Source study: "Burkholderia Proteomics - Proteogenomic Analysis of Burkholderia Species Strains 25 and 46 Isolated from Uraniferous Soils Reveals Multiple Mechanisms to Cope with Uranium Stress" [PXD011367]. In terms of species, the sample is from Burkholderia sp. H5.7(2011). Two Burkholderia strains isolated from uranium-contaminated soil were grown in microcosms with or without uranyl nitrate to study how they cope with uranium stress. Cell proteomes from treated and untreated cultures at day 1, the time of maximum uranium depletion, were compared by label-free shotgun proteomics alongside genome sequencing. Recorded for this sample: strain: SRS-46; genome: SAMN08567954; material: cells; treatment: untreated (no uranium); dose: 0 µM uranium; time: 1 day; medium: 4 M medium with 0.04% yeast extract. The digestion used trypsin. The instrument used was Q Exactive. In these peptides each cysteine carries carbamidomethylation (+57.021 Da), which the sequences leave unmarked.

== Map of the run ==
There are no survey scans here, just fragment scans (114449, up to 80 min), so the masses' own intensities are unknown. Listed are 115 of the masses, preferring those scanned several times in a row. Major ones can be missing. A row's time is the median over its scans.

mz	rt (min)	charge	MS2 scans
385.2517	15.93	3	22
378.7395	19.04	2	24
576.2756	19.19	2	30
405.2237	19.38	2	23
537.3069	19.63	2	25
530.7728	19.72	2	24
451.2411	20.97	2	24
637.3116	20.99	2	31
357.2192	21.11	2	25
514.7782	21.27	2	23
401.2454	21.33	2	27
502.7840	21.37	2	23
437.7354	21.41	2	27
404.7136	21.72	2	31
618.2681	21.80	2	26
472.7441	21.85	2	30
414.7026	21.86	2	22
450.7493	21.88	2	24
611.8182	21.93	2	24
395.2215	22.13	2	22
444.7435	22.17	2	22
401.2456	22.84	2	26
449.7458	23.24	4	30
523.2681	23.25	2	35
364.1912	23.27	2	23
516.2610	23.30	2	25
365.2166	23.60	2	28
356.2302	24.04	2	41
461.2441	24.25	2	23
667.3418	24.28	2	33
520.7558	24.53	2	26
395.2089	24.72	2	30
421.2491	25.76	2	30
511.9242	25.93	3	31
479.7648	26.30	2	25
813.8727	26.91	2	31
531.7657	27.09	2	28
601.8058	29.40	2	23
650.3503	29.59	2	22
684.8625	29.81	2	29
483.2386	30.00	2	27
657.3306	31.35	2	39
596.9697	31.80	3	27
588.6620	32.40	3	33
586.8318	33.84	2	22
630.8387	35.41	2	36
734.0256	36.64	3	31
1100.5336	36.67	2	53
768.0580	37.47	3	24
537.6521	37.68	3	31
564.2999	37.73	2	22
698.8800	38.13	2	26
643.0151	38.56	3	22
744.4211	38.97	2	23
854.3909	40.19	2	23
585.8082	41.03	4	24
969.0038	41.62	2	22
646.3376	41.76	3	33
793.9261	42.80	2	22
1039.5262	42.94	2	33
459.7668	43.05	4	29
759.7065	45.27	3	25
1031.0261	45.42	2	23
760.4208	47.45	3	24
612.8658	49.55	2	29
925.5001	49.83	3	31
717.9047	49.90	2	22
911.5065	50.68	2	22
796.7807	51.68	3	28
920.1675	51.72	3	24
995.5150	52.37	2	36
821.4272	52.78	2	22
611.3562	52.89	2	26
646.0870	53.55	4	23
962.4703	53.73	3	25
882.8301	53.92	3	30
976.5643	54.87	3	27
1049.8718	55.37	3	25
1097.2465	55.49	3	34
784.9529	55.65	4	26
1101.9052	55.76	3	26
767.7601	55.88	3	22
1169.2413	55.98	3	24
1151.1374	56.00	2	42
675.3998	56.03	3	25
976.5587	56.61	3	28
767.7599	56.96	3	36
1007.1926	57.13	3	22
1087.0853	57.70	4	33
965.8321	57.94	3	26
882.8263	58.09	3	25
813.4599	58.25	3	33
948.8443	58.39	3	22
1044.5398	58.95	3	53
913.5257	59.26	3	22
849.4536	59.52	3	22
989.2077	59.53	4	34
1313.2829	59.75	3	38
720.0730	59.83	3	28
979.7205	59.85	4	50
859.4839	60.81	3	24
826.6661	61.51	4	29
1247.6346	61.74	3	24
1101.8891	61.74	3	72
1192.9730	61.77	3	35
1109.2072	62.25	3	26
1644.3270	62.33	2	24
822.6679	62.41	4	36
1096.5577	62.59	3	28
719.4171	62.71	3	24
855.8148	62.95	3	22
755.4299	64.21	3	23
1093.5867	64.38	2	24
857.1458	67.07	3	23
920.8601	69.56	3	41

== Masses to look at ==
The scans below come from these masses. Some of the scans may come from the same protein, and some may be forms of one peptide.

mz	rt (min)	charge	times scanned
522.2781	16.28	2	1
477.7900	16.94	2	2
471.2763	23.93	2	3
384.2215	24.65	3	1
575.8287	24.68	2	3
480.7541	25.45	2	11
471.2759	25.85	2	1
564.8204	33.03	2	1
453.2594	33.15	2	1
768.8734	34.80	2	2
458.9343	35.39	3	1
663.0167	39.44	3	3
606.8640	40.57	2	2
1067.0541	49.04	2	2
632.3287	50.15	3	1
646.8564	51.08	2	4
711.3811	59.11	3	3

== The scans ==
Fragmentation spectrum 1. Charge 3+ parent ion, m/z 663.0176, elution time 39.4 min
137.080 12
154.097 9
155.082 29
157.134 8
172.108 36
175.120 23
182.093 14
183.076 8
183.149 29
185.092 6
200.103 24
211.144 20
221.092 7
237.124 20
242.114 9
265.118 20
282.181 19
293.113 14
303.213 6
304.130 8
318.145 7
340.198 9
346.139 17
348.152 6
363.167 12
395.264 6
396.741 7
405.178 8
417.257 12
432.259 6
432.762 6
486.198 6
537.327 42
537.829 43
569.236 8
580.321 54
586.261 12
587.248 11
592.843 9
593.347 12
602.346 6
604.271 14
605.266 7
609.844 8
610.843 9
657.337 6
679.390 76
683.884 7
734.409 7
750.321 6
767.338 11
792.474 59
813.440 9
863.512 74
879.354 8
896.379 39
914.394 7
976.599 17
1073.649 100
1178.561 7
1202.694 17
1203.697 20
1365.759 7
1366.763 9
Proposed peptides: none found

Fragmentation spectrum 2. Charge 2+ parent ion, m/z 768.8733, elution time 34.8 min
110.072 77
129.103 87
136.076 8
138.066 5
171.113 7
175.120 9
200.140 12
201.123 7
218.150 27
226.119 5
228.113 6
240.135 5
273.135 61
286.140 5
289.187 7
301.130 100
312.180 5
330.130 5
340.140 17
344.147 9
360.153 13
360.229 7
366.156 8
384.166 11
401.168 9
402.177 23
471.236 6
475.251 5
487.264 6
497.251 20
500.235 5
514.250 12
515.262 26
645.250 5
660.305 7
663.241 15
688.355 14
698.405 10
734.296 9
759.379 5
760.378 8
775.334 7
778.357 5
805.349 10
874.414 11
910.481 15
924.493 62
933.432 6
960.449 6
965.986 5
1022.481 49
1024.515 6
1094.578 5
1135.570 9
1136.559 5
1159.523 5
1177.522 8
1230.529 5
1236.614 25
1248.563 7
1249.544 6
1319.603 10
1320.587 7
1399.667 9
Proposed peptides: no confident match

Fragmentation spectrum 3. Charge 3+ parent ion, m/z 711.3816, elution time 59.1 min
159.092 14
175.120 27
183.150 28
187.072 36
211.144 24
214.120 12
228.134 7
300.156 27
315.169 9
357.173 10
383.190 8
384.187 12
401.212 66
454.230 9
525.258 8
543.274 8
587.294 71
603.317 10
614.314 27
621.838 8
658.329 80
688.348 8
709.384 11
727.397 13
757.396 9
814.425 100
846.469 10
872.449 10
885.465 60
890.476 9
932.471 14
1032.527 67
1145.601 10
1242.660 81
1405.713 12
Proposed peptides: none found

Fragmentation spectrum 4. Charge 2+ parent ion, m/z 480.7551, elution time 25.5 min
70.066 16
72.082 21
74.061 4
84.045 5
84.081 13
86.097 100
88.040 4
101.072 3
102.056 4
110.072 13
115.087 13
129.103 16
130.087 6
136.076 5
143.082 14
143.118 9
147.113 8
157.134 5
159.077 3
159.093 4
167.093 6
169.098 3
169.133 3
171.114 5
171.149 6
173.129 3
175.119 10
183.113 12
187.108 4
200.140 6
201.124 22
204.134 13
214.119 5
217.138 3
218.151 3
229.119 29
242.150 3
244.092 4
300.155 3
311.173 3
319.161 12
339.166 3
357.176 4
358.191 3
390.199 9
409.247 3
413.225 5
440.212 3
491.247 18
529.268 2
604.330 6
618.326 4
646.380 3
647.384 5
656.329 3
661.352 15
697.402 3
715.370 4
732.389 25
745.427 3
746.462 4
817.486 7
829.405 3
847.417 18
Proposed peptides:
  LDAGLTADGK, probability 99%
From: Aldehyde oxidase (WI38_30165, A0A102JY02, Burkholderia ubonensis)
Labelled peaks:
147.113	y1
204.134	y2
319.161	y3
390.199	y4
491.247	y5
604.330	y6
661.352	y7
732.389	y8
847.417	y9
229.119	b2
300.155	b3
357.176	b4
129.103	y1-H2O
130.087	y1-NH3
187.108	y2-NH3
829.405	y9-H2O
339.166	b4-H2O
201.124	a2
143.118	int GL-CO
171.114	int GL
242.150	int AGL
244.092	int DAG
74.061	T immonium
84.081	K-NH3 immonium
86.097	L/I immonium
88.040	D immonium

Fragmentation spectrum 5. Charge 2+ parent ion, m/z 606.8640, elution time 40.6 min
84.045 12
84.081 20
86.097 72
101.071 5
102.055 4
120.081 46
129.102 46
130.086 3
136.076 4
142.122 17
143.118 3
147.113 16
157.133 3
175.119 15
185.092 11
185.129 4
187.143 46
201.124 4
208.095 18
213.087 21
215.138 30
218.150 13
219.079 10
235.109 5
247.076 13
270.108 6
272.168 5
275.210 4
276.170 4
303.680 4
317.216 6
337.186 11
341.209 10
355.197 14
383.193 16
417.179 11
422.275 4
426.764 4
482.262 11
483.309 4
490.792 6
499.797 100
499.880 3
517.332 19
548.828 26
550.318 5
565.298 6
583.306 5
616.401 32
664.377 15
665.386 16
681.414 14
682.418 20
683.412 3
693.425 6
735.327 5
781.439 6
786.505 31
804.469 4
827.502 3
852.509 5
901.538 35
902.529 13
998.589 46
Proposed peptides:
  ITPDGLVTVVAK, probability 99%
From: Aldehyde oxidase (WI38_30165, A0A102JY02, Burkholderia ubonensis)
Labelled peaks:
147.113	y1
218.150	y2
317.216	y3
517.332	y5
616.401	y6
786.505	y8
901.538	y9
998.589	y10
499.797	y10++
550.318	y11++
215.138	b2
129.102	y1-H2O
130.086	y1-NH3
201.124	y2-NH3
490.792	y10-H2O++
187.143	a2
185.092	int PD-CO
213.087	int PD
270.108	int PDG
383.193	int PDGL
482.262	int PDGLV
583.306	int PDGLVT
84.081	K-NH3 immonium
86.097	L/I immonium

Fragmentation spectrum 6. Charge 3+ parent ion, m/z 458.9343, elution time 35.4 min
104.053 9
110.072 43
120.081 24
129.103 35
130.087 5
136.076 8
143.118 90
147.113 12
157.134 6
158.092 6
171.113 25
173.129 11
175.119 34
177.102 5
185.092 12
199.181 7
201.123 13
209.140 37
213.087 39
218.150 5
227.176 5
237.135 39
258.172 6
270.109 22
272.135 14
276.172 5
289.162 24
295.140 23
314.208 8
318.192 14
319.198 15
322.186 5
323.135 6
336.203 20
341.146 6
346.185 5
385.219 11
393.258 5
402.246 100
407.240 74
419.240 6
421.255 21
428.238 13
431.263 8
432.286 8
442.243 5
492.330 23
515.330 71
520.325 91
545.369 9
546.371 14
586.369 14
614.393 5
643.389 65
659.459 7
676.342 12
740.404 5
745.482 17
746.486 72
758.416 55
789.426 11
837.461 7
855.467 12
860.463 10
Proposed peptides:
  HVVALPDGAILNR, probability 99%
From: Periplasmic trehalase (treA, A0A1R1J901, Burkholderia ubonensis)
Labelled peaks:
175.119	y1
289.162	y2
402.246	y3
515.330	y4
258.172	y4++
586.369	y5
643.389	y6
758.416	y7
855.467	y8
428.238	y8++
237.135	b2
336.203	b3
407.240	b4
520.325	b5
789.426	b8
860.463	b9
158.092	y1-NH3
272.135	y2-NH3
385.219	y3-NH3
740.404	y7-H2O
837.461	y8-H2O
318.192	b3-H2O
209.140	a2
492.330	a5
143.118	int VA-CO
171.113	int VA
185.092	int PD-CO
199.181	int IL-CO
213.087	int PD
227.176	int IL
270.109	int PDG
341.146	int PDGA
110.072	H immonium

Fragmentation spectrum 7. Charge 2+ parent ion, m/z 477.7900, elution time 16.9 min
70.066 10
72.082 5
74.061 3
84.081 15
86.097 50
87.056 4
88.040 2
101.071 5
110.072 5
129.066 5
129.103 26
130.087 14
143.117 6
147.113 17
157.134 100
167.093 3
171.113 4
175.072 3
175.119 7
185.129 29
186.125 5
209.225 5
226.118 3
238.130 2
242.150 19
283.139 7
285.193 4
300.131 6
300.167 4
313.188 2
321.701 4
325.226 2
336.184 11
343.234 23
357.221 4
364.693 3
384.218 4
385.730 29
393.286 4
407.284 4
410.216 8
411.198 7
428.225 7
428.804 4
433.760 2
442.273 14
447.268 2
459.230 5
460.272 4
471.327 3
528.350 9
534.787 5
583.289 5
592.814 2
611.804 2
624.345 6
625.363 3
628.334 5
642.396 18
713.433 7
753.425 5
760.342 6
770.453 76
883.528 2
Proposed peptides:
  ALGANGKPVK, probability 99%
From: Aldehyde oxidase (WI38_30165, A0A102JY02, Burkholderia ubonensis)
Labelled peaks:
147.113	y1
343.234	y3
471.327	y4
528.350	y5
642.396	y6
321.701	y6++
713.433	y7
357.221	y7++
770.453	y8
385.730	y8++
442.273	y9++
185.129	b2
242.150	b3
313.188	b4
129.103	y1-H2O
130.087	y1-NH3
325.226	y3-H2O
625.363	y6-NH3
753.425	y8-NH3
433.760	y9-NH3++
157.134	a2
285.193	a4
101.071	int GA-CO
129.066	int GA
143.117	int LG-CO
171.113	int LG
186.125	int GK
300.131	int GANG
300.167	int NGK
70.066	P immonium
72.082	V immonium
84.081	K-NH3 immonium
86.097	L/I immonium
87.056	N immonium

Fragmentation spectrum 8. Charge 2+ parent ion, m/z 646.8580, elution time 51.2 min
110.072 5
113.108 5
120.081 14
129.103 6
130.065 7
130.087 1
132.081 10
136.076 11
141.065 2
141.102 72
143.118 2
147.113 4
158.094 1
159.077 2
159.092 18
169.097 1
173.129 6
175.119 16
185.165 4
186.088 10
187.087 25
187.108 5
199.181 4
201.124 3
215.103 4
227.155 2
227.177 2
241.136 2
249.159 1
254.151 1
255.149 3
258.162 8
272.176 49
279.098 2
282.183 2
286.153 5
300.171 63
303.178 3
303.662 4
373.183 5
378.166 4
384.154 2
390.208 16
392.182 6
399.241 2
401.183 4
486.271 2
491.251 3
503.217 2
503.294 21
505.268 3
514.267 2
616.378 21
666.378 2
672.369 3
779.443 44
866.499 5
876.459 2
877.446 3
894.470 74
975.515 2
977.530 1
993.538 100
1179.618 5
Proposed peptides:
  LWVDYLLSQR, probability 99%
From: a variant or close relative of Iron ABC transporter substrate-binding protein (VL15_10385, A0A0J5X9J0, Burkholderia cepacia)
Labelled peaks:
175.119	y1
303.178	y2
390.208	y3
503.294	y4
616.378	y5
779.443	y6
894.470	y7
993.538	y8
1179.618	y9
300.171	b2
399.241	b3
514.267	b4
158.094	y1-NH3
286.153	y2-NH3
373.183	y3-NH3
486.271	y4-NH3
876.459	y7-H2O
877.446	y7-NH3
272.176	a2
173.129	int LS-CO
187.108	int VD-CO
199.181	int LL-CO
201.124	int LS
215.103	int VD
227.177	int LL
279.098	int DY
378.166	int VDY
392.182	int DYL
401.183	int WVD
491.251	int VDYL
505.268	int DYLL
136.076	Y immonium
159.092	W immonium

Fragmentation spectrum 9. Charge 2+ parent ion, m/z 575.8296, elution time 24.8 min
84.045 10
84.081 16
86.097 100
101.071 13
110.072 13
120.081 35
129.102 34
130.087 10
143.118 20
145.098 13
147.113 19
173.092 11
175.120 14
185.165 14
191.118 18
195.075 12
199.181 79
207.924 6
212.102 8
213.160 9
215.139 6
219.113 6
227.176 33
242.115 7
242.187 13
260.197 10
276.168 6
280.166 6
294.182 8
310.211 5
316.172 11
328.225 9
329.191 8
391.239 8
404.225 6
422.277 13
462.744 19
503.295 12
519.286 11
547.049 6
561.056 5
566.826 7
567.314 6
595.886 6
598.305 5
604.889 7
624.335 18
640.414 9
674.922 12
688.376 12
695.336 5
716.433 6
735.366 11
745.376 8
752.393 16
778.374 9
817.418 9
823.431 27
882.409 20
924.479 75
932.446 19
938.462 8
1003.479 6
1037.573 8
Proposed peptides:
  LLTTQGDKFK, probability 99%
From: Iron ABC transporter substrate-binding protein (VL15_10385, A0A0J5X9J0, Burkholderia cepacia)
Labelled peaks:
147.113	y1
294.182	y2
422.277	y3
823.431	y7
924.479	y8
462.744	y8++
1037.573	y9
519.286	y9++
227.176	b2
328.225	b3
129.102	y1-H2O
130.087	y1-NH3
310.211	b3-H2O
199.181	a2
566.826	precursor-H2O++
567.314	precursor-NH3++
215.139	int LT
84.045	Q-NH3 immonium
84.081	K-NH3 immonium
86.097	L/I immonium
101.071	Q immonium
120.081	F immonium

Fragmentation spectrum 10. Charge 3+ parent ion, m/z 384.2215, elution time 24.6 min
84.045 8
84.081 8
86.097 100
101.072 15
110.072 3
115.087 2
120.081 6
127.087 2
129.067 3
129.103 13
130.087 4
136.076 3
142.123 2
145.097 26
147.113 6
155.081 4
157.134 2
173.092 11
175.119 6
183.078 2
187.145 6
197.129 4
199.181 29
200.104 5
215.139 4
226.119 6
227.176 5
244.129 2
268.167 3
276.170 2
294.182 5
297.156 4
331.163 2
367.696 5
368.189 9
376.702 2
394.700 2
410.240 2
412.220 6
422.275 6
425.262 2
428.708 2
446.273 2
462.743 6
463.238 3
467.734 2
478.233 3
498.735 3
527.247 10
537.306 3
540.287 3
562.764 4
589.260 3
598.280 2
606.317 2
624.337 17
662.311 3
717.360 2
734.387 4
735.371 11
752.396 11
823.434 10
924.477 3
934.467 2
The same neutral mass as scan 9, at another charge and at about the same time. Shared peaks include that scan's b2, y1, y2, y3, y7, y8 and y8++.
Proposed peptides:
  LLTTQGDKFK, probability 99%
From: Iron ABC transporter substrate-binding protein (VL15_10385, A0A0J5X9J0, Burkholderia cepacia)
Labelled peaks:
147.113	y1
294.182	y2
422.275	y3
537.306	y4
823.434	y7
412.220	y7++
924.477	y8
462.743	y8++
227.176	b2
129.103	y1-H2O
130.087	y1-NH3
276.170	y2-H2O
199.181	a2
187.145	int LT-CO
197.129	int LT-H2O
215.139	int LT
244.129	int DK
331.163	int TTQ
84.045	Q-NH3 immonium
84.081	K-NH3 immonium
86.097	L/I immonium
101.072	Q immonium
120.081	F immonium

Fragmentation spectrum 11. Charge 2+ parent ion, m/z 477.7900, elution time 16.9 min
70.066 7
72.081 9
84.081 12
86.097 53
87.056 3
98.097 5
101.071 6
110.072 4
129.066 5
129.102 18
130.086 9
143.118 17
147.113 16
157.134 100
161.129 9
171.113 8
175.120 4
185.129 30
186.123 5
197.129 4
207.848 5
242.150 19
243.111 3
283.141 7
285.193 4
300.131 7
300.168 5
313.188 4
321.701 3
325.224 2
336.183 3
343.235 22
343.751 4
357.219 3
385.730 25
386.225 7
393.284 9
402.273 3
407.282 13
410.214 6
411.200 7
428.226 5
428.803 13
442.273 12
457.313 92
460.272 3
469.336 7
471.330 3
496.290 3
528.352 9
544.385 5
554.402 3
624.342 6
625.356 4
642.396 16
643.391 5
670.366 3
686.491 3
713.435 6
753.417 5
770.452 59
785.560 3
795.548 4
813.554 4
Same precursor as scan 7 and at about the same time. Shared peaks include that scan's y5, y6, y6++, y7, y7++, y8, y8++ and y9++.
Proposed peptides:
  ALGANGKPVK, probability 99%
From: Aldehyde oxidase (WI38_30165, A0A102JY02, Burkholderia ubonensis)
Labelled peaks:
147.113	y1
343.235	y3
471.330	y4
528.352	y5
642.396	y6
321.701	y6++
713.435	y7
357.219	y7++
770.452	y8
385.730	y8++
442.273	y9++
185.129	b2
242.150	b3
313.188	b4
129.102	y1-H2O
130.086	y1-NH3
325.224	y3-H2O
157.134	a2
285.193	a4
101.071	int GA-CO
129.066	int GA
143.118	int LG-CO
171.113	int LG
186.123	int GK
197.129	int PV
243.111	int GAN
300.131	int GANG
300.168	int NGK
70.066	P immonium
72.081	V immonium
84.081	K-NH3 immonium
86.097	L/I immonium
87.056	N immonium

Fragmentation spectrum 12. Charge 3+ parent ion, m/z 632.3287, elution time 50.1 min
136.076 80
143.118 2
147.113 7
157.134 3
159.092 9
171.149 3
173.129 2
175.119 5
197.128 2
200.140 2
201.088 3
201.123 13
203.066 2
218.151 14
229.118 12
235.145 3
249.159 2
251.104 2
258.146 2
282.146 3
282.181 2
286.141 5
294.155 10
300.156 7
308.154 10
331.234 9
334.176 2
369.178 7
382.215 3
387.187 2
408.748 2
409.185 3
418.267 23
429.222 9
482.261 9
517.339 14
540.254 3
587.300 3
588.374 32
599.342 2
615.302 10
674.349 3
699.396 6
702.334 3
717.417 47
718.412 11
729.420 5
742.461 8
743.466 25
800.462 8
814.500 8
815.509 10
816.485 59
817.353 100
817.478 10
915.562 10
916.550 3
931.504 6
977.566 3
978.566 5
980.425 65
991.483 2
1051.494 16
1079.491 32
Proposed peptides: unknown

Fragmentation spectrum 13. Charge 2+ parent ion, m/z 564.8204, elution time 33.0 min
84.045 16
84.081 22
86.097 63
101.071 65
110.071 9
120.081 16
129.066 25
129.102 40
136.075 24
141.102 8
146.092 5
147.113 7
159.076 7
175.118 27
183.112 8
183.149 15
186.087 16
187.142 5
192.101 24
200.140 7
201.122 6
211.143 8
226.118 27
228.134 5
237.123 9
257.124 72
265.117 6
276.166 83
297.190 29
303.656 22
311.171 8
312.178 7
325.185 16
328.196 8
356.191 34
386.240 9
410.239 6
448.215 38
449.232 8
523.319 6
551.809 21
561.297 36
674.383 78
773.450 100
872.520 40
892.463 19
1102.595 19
Proposed peptides:
  AGQVVLLGDTR, probability 99%
From: S4 domain protein (ybcJ, A0AAE8NMW1, Burkholderia cepacia)
Labelled peaks:
175.118	y1
276.166	y2
448.215	y4
561.297	y5
674.383	y6
773.450	y7
872.520	y8
129.066	b2
257.124	b3
356.191	b4
101.071	a2
328.196	a4
186.087	int GQ
200.140	int QV-CO
228.134	int QV
84.045	Q-NH3 immonium
86.097	L/I immonium

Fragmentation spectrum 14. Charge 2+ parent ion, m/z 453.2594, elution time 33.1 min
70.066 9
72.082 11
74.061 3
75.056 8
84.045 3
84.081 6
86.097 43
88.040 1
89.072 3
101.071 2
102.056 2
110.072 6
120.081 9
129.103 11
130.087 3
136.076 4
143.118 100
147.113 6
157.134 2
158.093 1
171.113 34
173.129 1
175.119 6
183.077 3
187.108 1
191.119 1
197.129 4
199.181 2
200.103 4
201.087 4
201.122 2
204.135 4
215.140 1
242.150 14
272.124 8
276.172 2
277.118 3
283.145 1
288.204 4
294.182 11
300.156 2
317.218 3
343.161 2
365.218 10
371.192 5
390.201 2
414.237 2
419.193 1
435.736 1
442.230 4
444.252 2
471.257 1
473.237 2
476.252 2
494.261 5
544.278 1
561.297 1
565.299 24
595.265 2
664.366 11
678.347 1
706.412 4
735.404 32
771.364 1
Proposed peptides:
  GIAVAEAFK, probability 99%
From: Aldehyde oxidase (WI38_30165, A0A102JY02, Burkholderia ubonensis)
Labelled peaks:
147.113	y1
294.182	y2
365.218	y3
494.261	y4
565.299	y5
664.366	y6
735.404	y7
171.113	b2
242.150	b3
129.103	y1-H2O
130.087	y1-NH3
276.172	y2-H2O
476.252	y4-H2O
143.118	a2
444.252	precursor-H2O++
183.077	int AE-H2O
201.087	int AE
272.124	int AEA
300.156	int VAE
371.192	int AVAE
419.193	int AEAF
72.082	V immonium
84.045	E-H2O immonium
84.081	K-NH3 immonium
86.097	L/I immonium
102.056	E immonium
120.081	F immonium

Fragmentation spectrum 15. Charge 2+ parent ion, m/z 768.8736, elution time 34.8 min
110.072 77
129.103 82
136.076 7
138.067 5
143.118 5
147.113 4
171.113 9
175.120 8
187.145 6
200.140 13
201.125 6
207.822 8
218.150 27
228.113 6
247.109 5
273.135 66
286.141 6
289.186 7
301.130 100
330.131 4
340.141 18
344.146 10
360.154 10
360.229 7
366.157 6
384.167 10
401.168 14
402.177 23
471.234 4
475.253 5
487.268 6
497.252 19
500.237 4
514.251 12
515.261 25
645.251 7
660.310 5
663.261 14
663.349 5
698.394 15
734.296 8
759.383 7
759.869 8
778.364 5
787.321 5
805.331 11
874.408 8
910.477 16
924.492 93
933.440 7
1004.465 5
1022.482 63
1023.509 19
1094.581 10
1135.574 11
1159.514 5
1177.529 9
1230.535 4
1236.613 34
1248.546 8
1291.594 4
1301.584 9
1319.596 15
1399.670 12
Proposed peptides: none found

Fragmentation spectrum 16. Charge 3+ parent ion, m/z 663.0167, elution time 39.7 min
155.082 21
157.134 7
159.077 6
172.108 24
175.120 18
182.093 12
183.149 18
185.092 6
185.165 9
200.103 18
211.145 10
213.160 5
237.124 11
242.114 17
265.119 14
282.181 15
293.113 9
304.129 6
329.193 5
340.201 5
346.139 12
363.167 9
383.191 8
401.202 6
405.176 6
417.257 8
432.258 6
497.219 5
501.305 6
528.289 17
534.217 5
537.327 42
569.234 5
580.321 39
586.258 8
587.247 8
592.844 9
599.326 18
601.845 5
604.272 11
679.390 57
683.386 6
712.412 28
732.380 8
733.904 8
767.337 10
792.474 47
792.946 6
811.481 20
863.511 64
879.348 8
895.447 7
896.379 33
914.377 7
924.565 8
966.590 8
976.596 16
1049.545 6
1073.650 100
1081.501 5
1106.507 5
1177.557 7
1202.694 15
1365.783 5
Proposed peptides: no reliable match

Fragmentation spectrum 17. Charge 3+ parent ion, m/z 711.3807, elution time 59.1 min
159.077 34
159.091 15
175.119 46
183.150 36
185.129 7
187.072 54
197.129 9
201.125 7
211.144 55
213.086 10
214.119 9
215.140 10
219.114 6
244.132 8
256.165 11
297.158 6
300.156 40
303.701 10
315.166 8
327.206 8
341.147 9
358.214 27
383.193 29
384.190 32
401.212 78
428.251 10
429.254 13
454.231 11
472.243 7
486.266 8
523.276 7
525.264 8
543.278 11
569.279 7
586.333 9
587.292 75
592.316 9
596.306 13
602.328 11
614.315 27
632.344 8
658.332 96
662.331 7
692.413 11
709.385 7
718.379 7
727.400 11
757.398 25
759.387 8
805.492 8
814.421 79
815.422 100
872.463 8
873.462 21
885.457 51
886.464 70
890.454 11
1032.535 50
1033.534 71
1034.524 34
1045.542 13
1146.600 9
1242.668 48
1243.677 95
Proposed peptides: no confident match

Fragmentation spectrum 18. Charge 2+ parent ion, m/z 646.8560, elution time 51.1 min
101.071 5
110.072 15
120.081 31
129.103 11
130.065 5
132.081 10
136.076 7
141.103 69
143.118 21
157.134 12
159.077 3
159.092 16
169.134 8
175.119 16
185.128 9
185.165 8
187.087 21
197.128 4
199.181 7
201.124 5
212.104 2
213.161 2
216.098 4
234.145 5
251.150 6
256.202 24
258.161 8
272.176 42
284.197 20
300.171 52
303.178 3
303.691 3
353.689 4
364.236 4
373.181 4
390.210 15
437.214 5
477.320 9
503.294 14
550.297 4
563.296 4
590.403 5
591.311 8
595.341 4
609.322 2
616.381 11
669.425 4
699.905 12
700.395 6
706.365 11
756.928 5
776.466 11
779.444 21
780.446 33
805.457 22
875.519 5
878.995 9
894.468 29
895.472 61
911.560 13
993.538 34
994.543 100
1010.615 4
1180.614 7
The same precursor as scan 8 and at about the same time. The peaks in common include scan 8's y1, y2, y3, y4, y5, y6, y7 and y8.
Proposed peptides:
  LWVDYLLSQR, probability 99%
From: a variant or close relative of Iron ABC transporter substrate-binding protein (VL15_10385, A0A0J5X9J0, Burkholderia cepacia)
Labelled peaks:
175.119	y1
303.178	y2
390.210	y3
503.294	y4
616.381	y5
779.444	y6
894.468	y7
993.538	y8
300.171	b2
373.181	y3-NH3
272.176	a2
101.071	Q immonium
136.076	Y immonium
159.092	W immonium

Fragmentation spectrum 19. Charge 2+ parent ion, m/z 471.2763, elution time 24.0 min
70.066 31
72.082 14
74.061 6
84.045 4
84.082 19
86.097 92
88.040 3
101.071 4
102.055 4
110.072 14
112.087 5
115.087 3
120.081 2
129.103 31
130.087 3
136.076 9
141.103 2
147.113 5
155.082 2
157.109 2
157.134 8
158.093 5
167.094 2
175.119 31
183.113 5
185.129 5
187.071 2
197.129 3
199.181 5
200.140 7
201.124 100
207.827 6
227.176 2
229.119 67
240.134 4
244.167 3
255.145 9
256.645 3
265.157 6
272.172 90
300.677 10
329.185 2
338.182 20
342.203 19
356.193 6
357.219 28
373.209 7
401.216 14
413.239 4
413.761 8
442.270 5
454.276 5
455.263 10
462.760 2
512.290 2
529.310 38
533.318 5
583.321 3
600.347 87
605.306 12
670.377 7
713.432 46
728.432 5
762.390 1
Proposed peptides:
  DLLAKEPR, probability 99%
From: Aldehyde oxidase (WI38_30165, A0A102JY02, Burkholderia ubonensis)
Labelled peaks:
175.119	y1
272.172	y2
401.216	y3
529.310	y4
265.157	y4++
600.347	y5
300.677	y5++
713.432	y6
357.219	y6++
413.761	y7++
229.119	b2
342.203	b3
413.239	b4
670.377	b6
157.109	y1-H2O
158.093	y1-NH3
255.145	y2-NH3
256.645	y4-NH3++
583.321	y5-NH3
88.040	a1
201.124	a2
462.760	precursor-NH3++
157.134	int LA-CO
185.129	int LA
199.181	int LL-CO
200.140	int AK
227.176	int LL
329.185	int AKE
442.270	int LAKE
70.066	P immonium
84.045	E-H2O immonium
84.082	K-NH3 immonium
86.097	L/I immonium
102.055	E immonium
112.087	R-NH3 immonium

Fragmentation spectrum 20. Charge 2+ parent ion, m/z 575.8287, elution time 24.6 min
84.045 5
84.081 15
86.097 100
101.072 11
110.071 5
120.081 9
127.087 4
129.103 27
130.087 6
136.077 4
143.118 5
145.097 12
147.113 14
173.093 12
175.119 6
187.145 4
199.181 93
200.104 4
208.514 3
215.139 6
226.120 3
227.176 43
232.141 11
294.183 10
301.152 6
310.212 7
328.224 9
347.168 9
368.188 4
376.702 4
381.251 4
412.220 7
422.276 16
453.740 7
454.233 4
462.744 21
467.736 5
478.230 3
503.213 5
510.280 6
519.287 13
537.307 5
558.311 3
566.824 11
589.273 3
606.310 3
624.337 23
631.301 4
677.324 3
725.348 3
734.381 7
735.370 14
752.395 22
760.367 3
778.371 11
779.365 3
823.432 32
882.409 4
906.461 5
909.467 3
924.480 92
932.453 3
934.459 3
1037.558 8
Same neutral mass as scan 10, at another charge and at about the same time. Shared peaks include that scan's y1, y2, y3, y4, y7, y7++, y8 and y8++.
Proposed peptides:
  LLTTQGDKFK, probability 99%
From: Iron ABC transporter substrate-binding protein (VL15_10385, A0A0J5X9J0, Burkholderia cepacia)
Labelled peaks:
147.113	y1
294.183	y2
422.276	y3
537.307	y4
823.432	y7
412.220	y7++
924.480	y8
462.744	y8++
1037.558	y9
519.287	y9++
227.176	b2
328.224	b3
129.103	y1-H2O
130.087	y1-NH3
453.740	y8-H2O++
454.233	y8-NH3++
510.280	y9-H2O++
310.212	b3-H2O
199.181	a2
566.824	precursor-H2O++
187.145	int LT-CO
215.139	int LT
301.152	int GDK
84.045	Q-NH3 immonium
84.081	K-NH3 immonium
86.097	L/I immonium
101.072	Q immonium
120.081	F immonium

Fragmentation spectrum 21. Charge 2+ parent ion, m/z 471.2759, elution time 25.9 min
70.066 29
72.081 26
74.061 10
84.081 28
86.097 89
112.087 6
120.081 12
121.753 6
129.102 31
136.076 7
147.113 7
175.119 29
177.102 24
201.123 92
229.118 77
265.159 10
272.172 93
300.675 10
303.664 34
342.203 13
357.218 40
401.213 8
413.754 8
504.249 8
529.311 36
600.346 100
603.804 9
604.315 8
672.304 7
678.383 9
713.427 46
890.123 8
Same precursor as scan 19, but 2 min later. Recurring here: scan 19's y3, y4, y4++, y5, y5++, y6, y6++ and y7++.
Proposed peptides:
  DLLAKEPR, probability 99%
From: Aldehyde oxidase (WI38_30165, A0A102JY02, Burkholderia ubonensis)
Labelled peaks:
175.119	y1
272.172	y2
401.213	y3
529.311	y4
265.159	y4++
600.346	y5
300.675	y5++
713.427	y6
357.218	y6++
413.754	y7++
229.118	b2
342.203	b3
201.123	a2
70.066	P immonium
84.081	K-NH3 immonium
86.097	L/I immonium
112.087	R-NH3 immonium

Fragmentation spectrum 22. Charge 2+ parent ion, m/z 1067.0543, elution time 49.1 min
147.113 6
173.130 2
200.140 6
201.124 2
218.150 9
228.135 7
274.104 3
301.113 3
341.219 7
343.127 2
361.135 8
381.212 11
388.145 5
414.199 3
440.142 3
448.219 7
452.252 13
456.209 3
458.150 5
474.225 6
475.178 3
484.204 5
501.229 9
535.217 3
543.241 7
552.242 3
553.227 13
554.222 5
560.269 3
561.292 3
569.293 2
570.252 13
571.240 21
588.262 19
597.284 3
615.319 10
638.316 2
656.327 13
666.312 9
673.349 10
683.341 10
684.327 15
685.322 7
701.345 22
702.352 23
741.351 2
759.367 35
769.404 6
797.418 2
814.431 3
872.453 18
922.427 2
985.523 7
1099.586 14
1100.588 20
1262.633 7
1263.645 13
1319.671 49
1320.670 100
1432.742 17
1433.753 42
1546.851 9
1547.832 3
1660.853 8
Proposed peptides:
  ISSGENLIGYNIIGSYAYAK, probability 99%
From: Iron ABC transporter substrate-binding protein (VL15_10385, A0A0J5X9J0, Burkholderia cepacia)
Labelled peaks:
147.113	y1
218.150	y2
381.212	y3
452.252	y4
615.319	y5
702.352	y6
759.367	y7
872.453	y8
985.523	y9
1099.586	y10
1262.633	y11
1319.671	y12
1432.742	y13
201.124	b2
474.225	b5
588.262	b6
701.345	b7
814.431	b8
200.140	y2-H2O
685.322	y6-NH3
741.351	y7-H2O
456.209	b5-H2O
570.252	b6-H2O
571.240	b6-NH3
683.341	b7-H2O
684.327	b7-NH3
797.418	b8-NH3
173.130	a2
560.269	a6
673.349	a7
228.135	int NL
274.104	int SGE
301.113	int GEN
341.219	int NLI
361.135	int SSGE
388.145	int SGEN
414.199	int GENL
448.219	int IGYN

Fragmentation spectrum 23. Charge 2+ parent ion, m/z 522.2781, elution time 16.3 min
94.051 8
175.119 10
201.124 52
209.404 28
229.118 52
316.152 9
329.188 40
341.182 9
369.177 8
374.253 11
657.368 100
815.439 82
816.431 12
Proposed peptides:
  VESAPADAKR, probability 99%
From: Aldehyde oxidase (WI38_30165, A0A102JY02, Burkholderia ubonensis)
Labelled peaks:
175.119	y1
374.253	y3
657.368	y6
329.188	y6++
815.439	y8
229.118	b2
316.152	b3
369.177	b4-H2O
201.124	a2

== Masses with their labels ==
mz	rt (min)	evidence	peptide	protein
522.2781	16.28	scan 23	VESAPADAKR	Aldehyde oxidase (A0A102JY02)
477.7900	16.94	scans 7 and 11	ALGANGKPVK	Aldehyde oxidase (A0A102JY02)
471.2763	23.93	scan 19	DLLAKEPR	Aldehyde oxidase (A0A102JY02)
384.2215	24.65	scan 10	LLTTQGDKFK	Iron ABC transporter substrate-binding protein (A0A0J5X9J0)
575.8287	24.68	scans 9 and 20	LLTTQGDKFK	Iron ABC transporter substrate-binding protein (A0A0J5X9J0)
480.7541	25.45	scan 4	LDAGLTADGK	Aldehyde oxidase (A0A102JY02)
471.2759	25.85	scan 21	DLLAKEPR	Aldehyde oxidase (A0A102JY02)
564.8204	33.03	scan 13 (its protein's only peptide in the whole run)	AGQVVLLGDTR	ybcJ (rests on one peptide)
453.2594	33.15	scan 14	GIAVAEAFK	Aldehyde oxidase (A0A102JY02)
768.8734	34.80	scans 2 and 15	no label	-
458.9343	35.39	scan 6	HVVALPDGAILNR	treA
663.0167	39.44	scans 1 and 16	no label	-
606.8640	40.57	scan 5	ITPDGLVTVVAK	Aldehyde oxidase (A0A102JY02)
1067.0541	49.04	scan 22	ISSGENLIGYNIIGSYAYAK	Iron ABC transporter substrate-binding protein (A0A0J5X9J0)
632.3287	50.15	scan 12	no label	-
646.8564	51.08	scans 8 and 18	LWVDYLLSQR	a variant or close relative of Iron ABC transporter substrate-binding protein (A0A0J5X9J0)
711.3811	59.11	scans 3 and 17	no label	-

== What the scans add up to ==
- Scans 4, 5, 7, 11, 14, 19, 21 and 23: 6 peptides of Aldehyde oxidase (WI38_30165, A0A102JY02, Burkholderia ubonensis). These scans cover residues 61-72, 101-110, 425-434, 456-465, 560-567 and 594-602 of its 736 residues.
- Scans 8, 9, 10, 18, 20 and 22: 3 peptides of Iron ABC transporter substrate-binding protein (VL15_10385, A0A0J5X9J0, Burkholderia cepacia) or of its close relatives.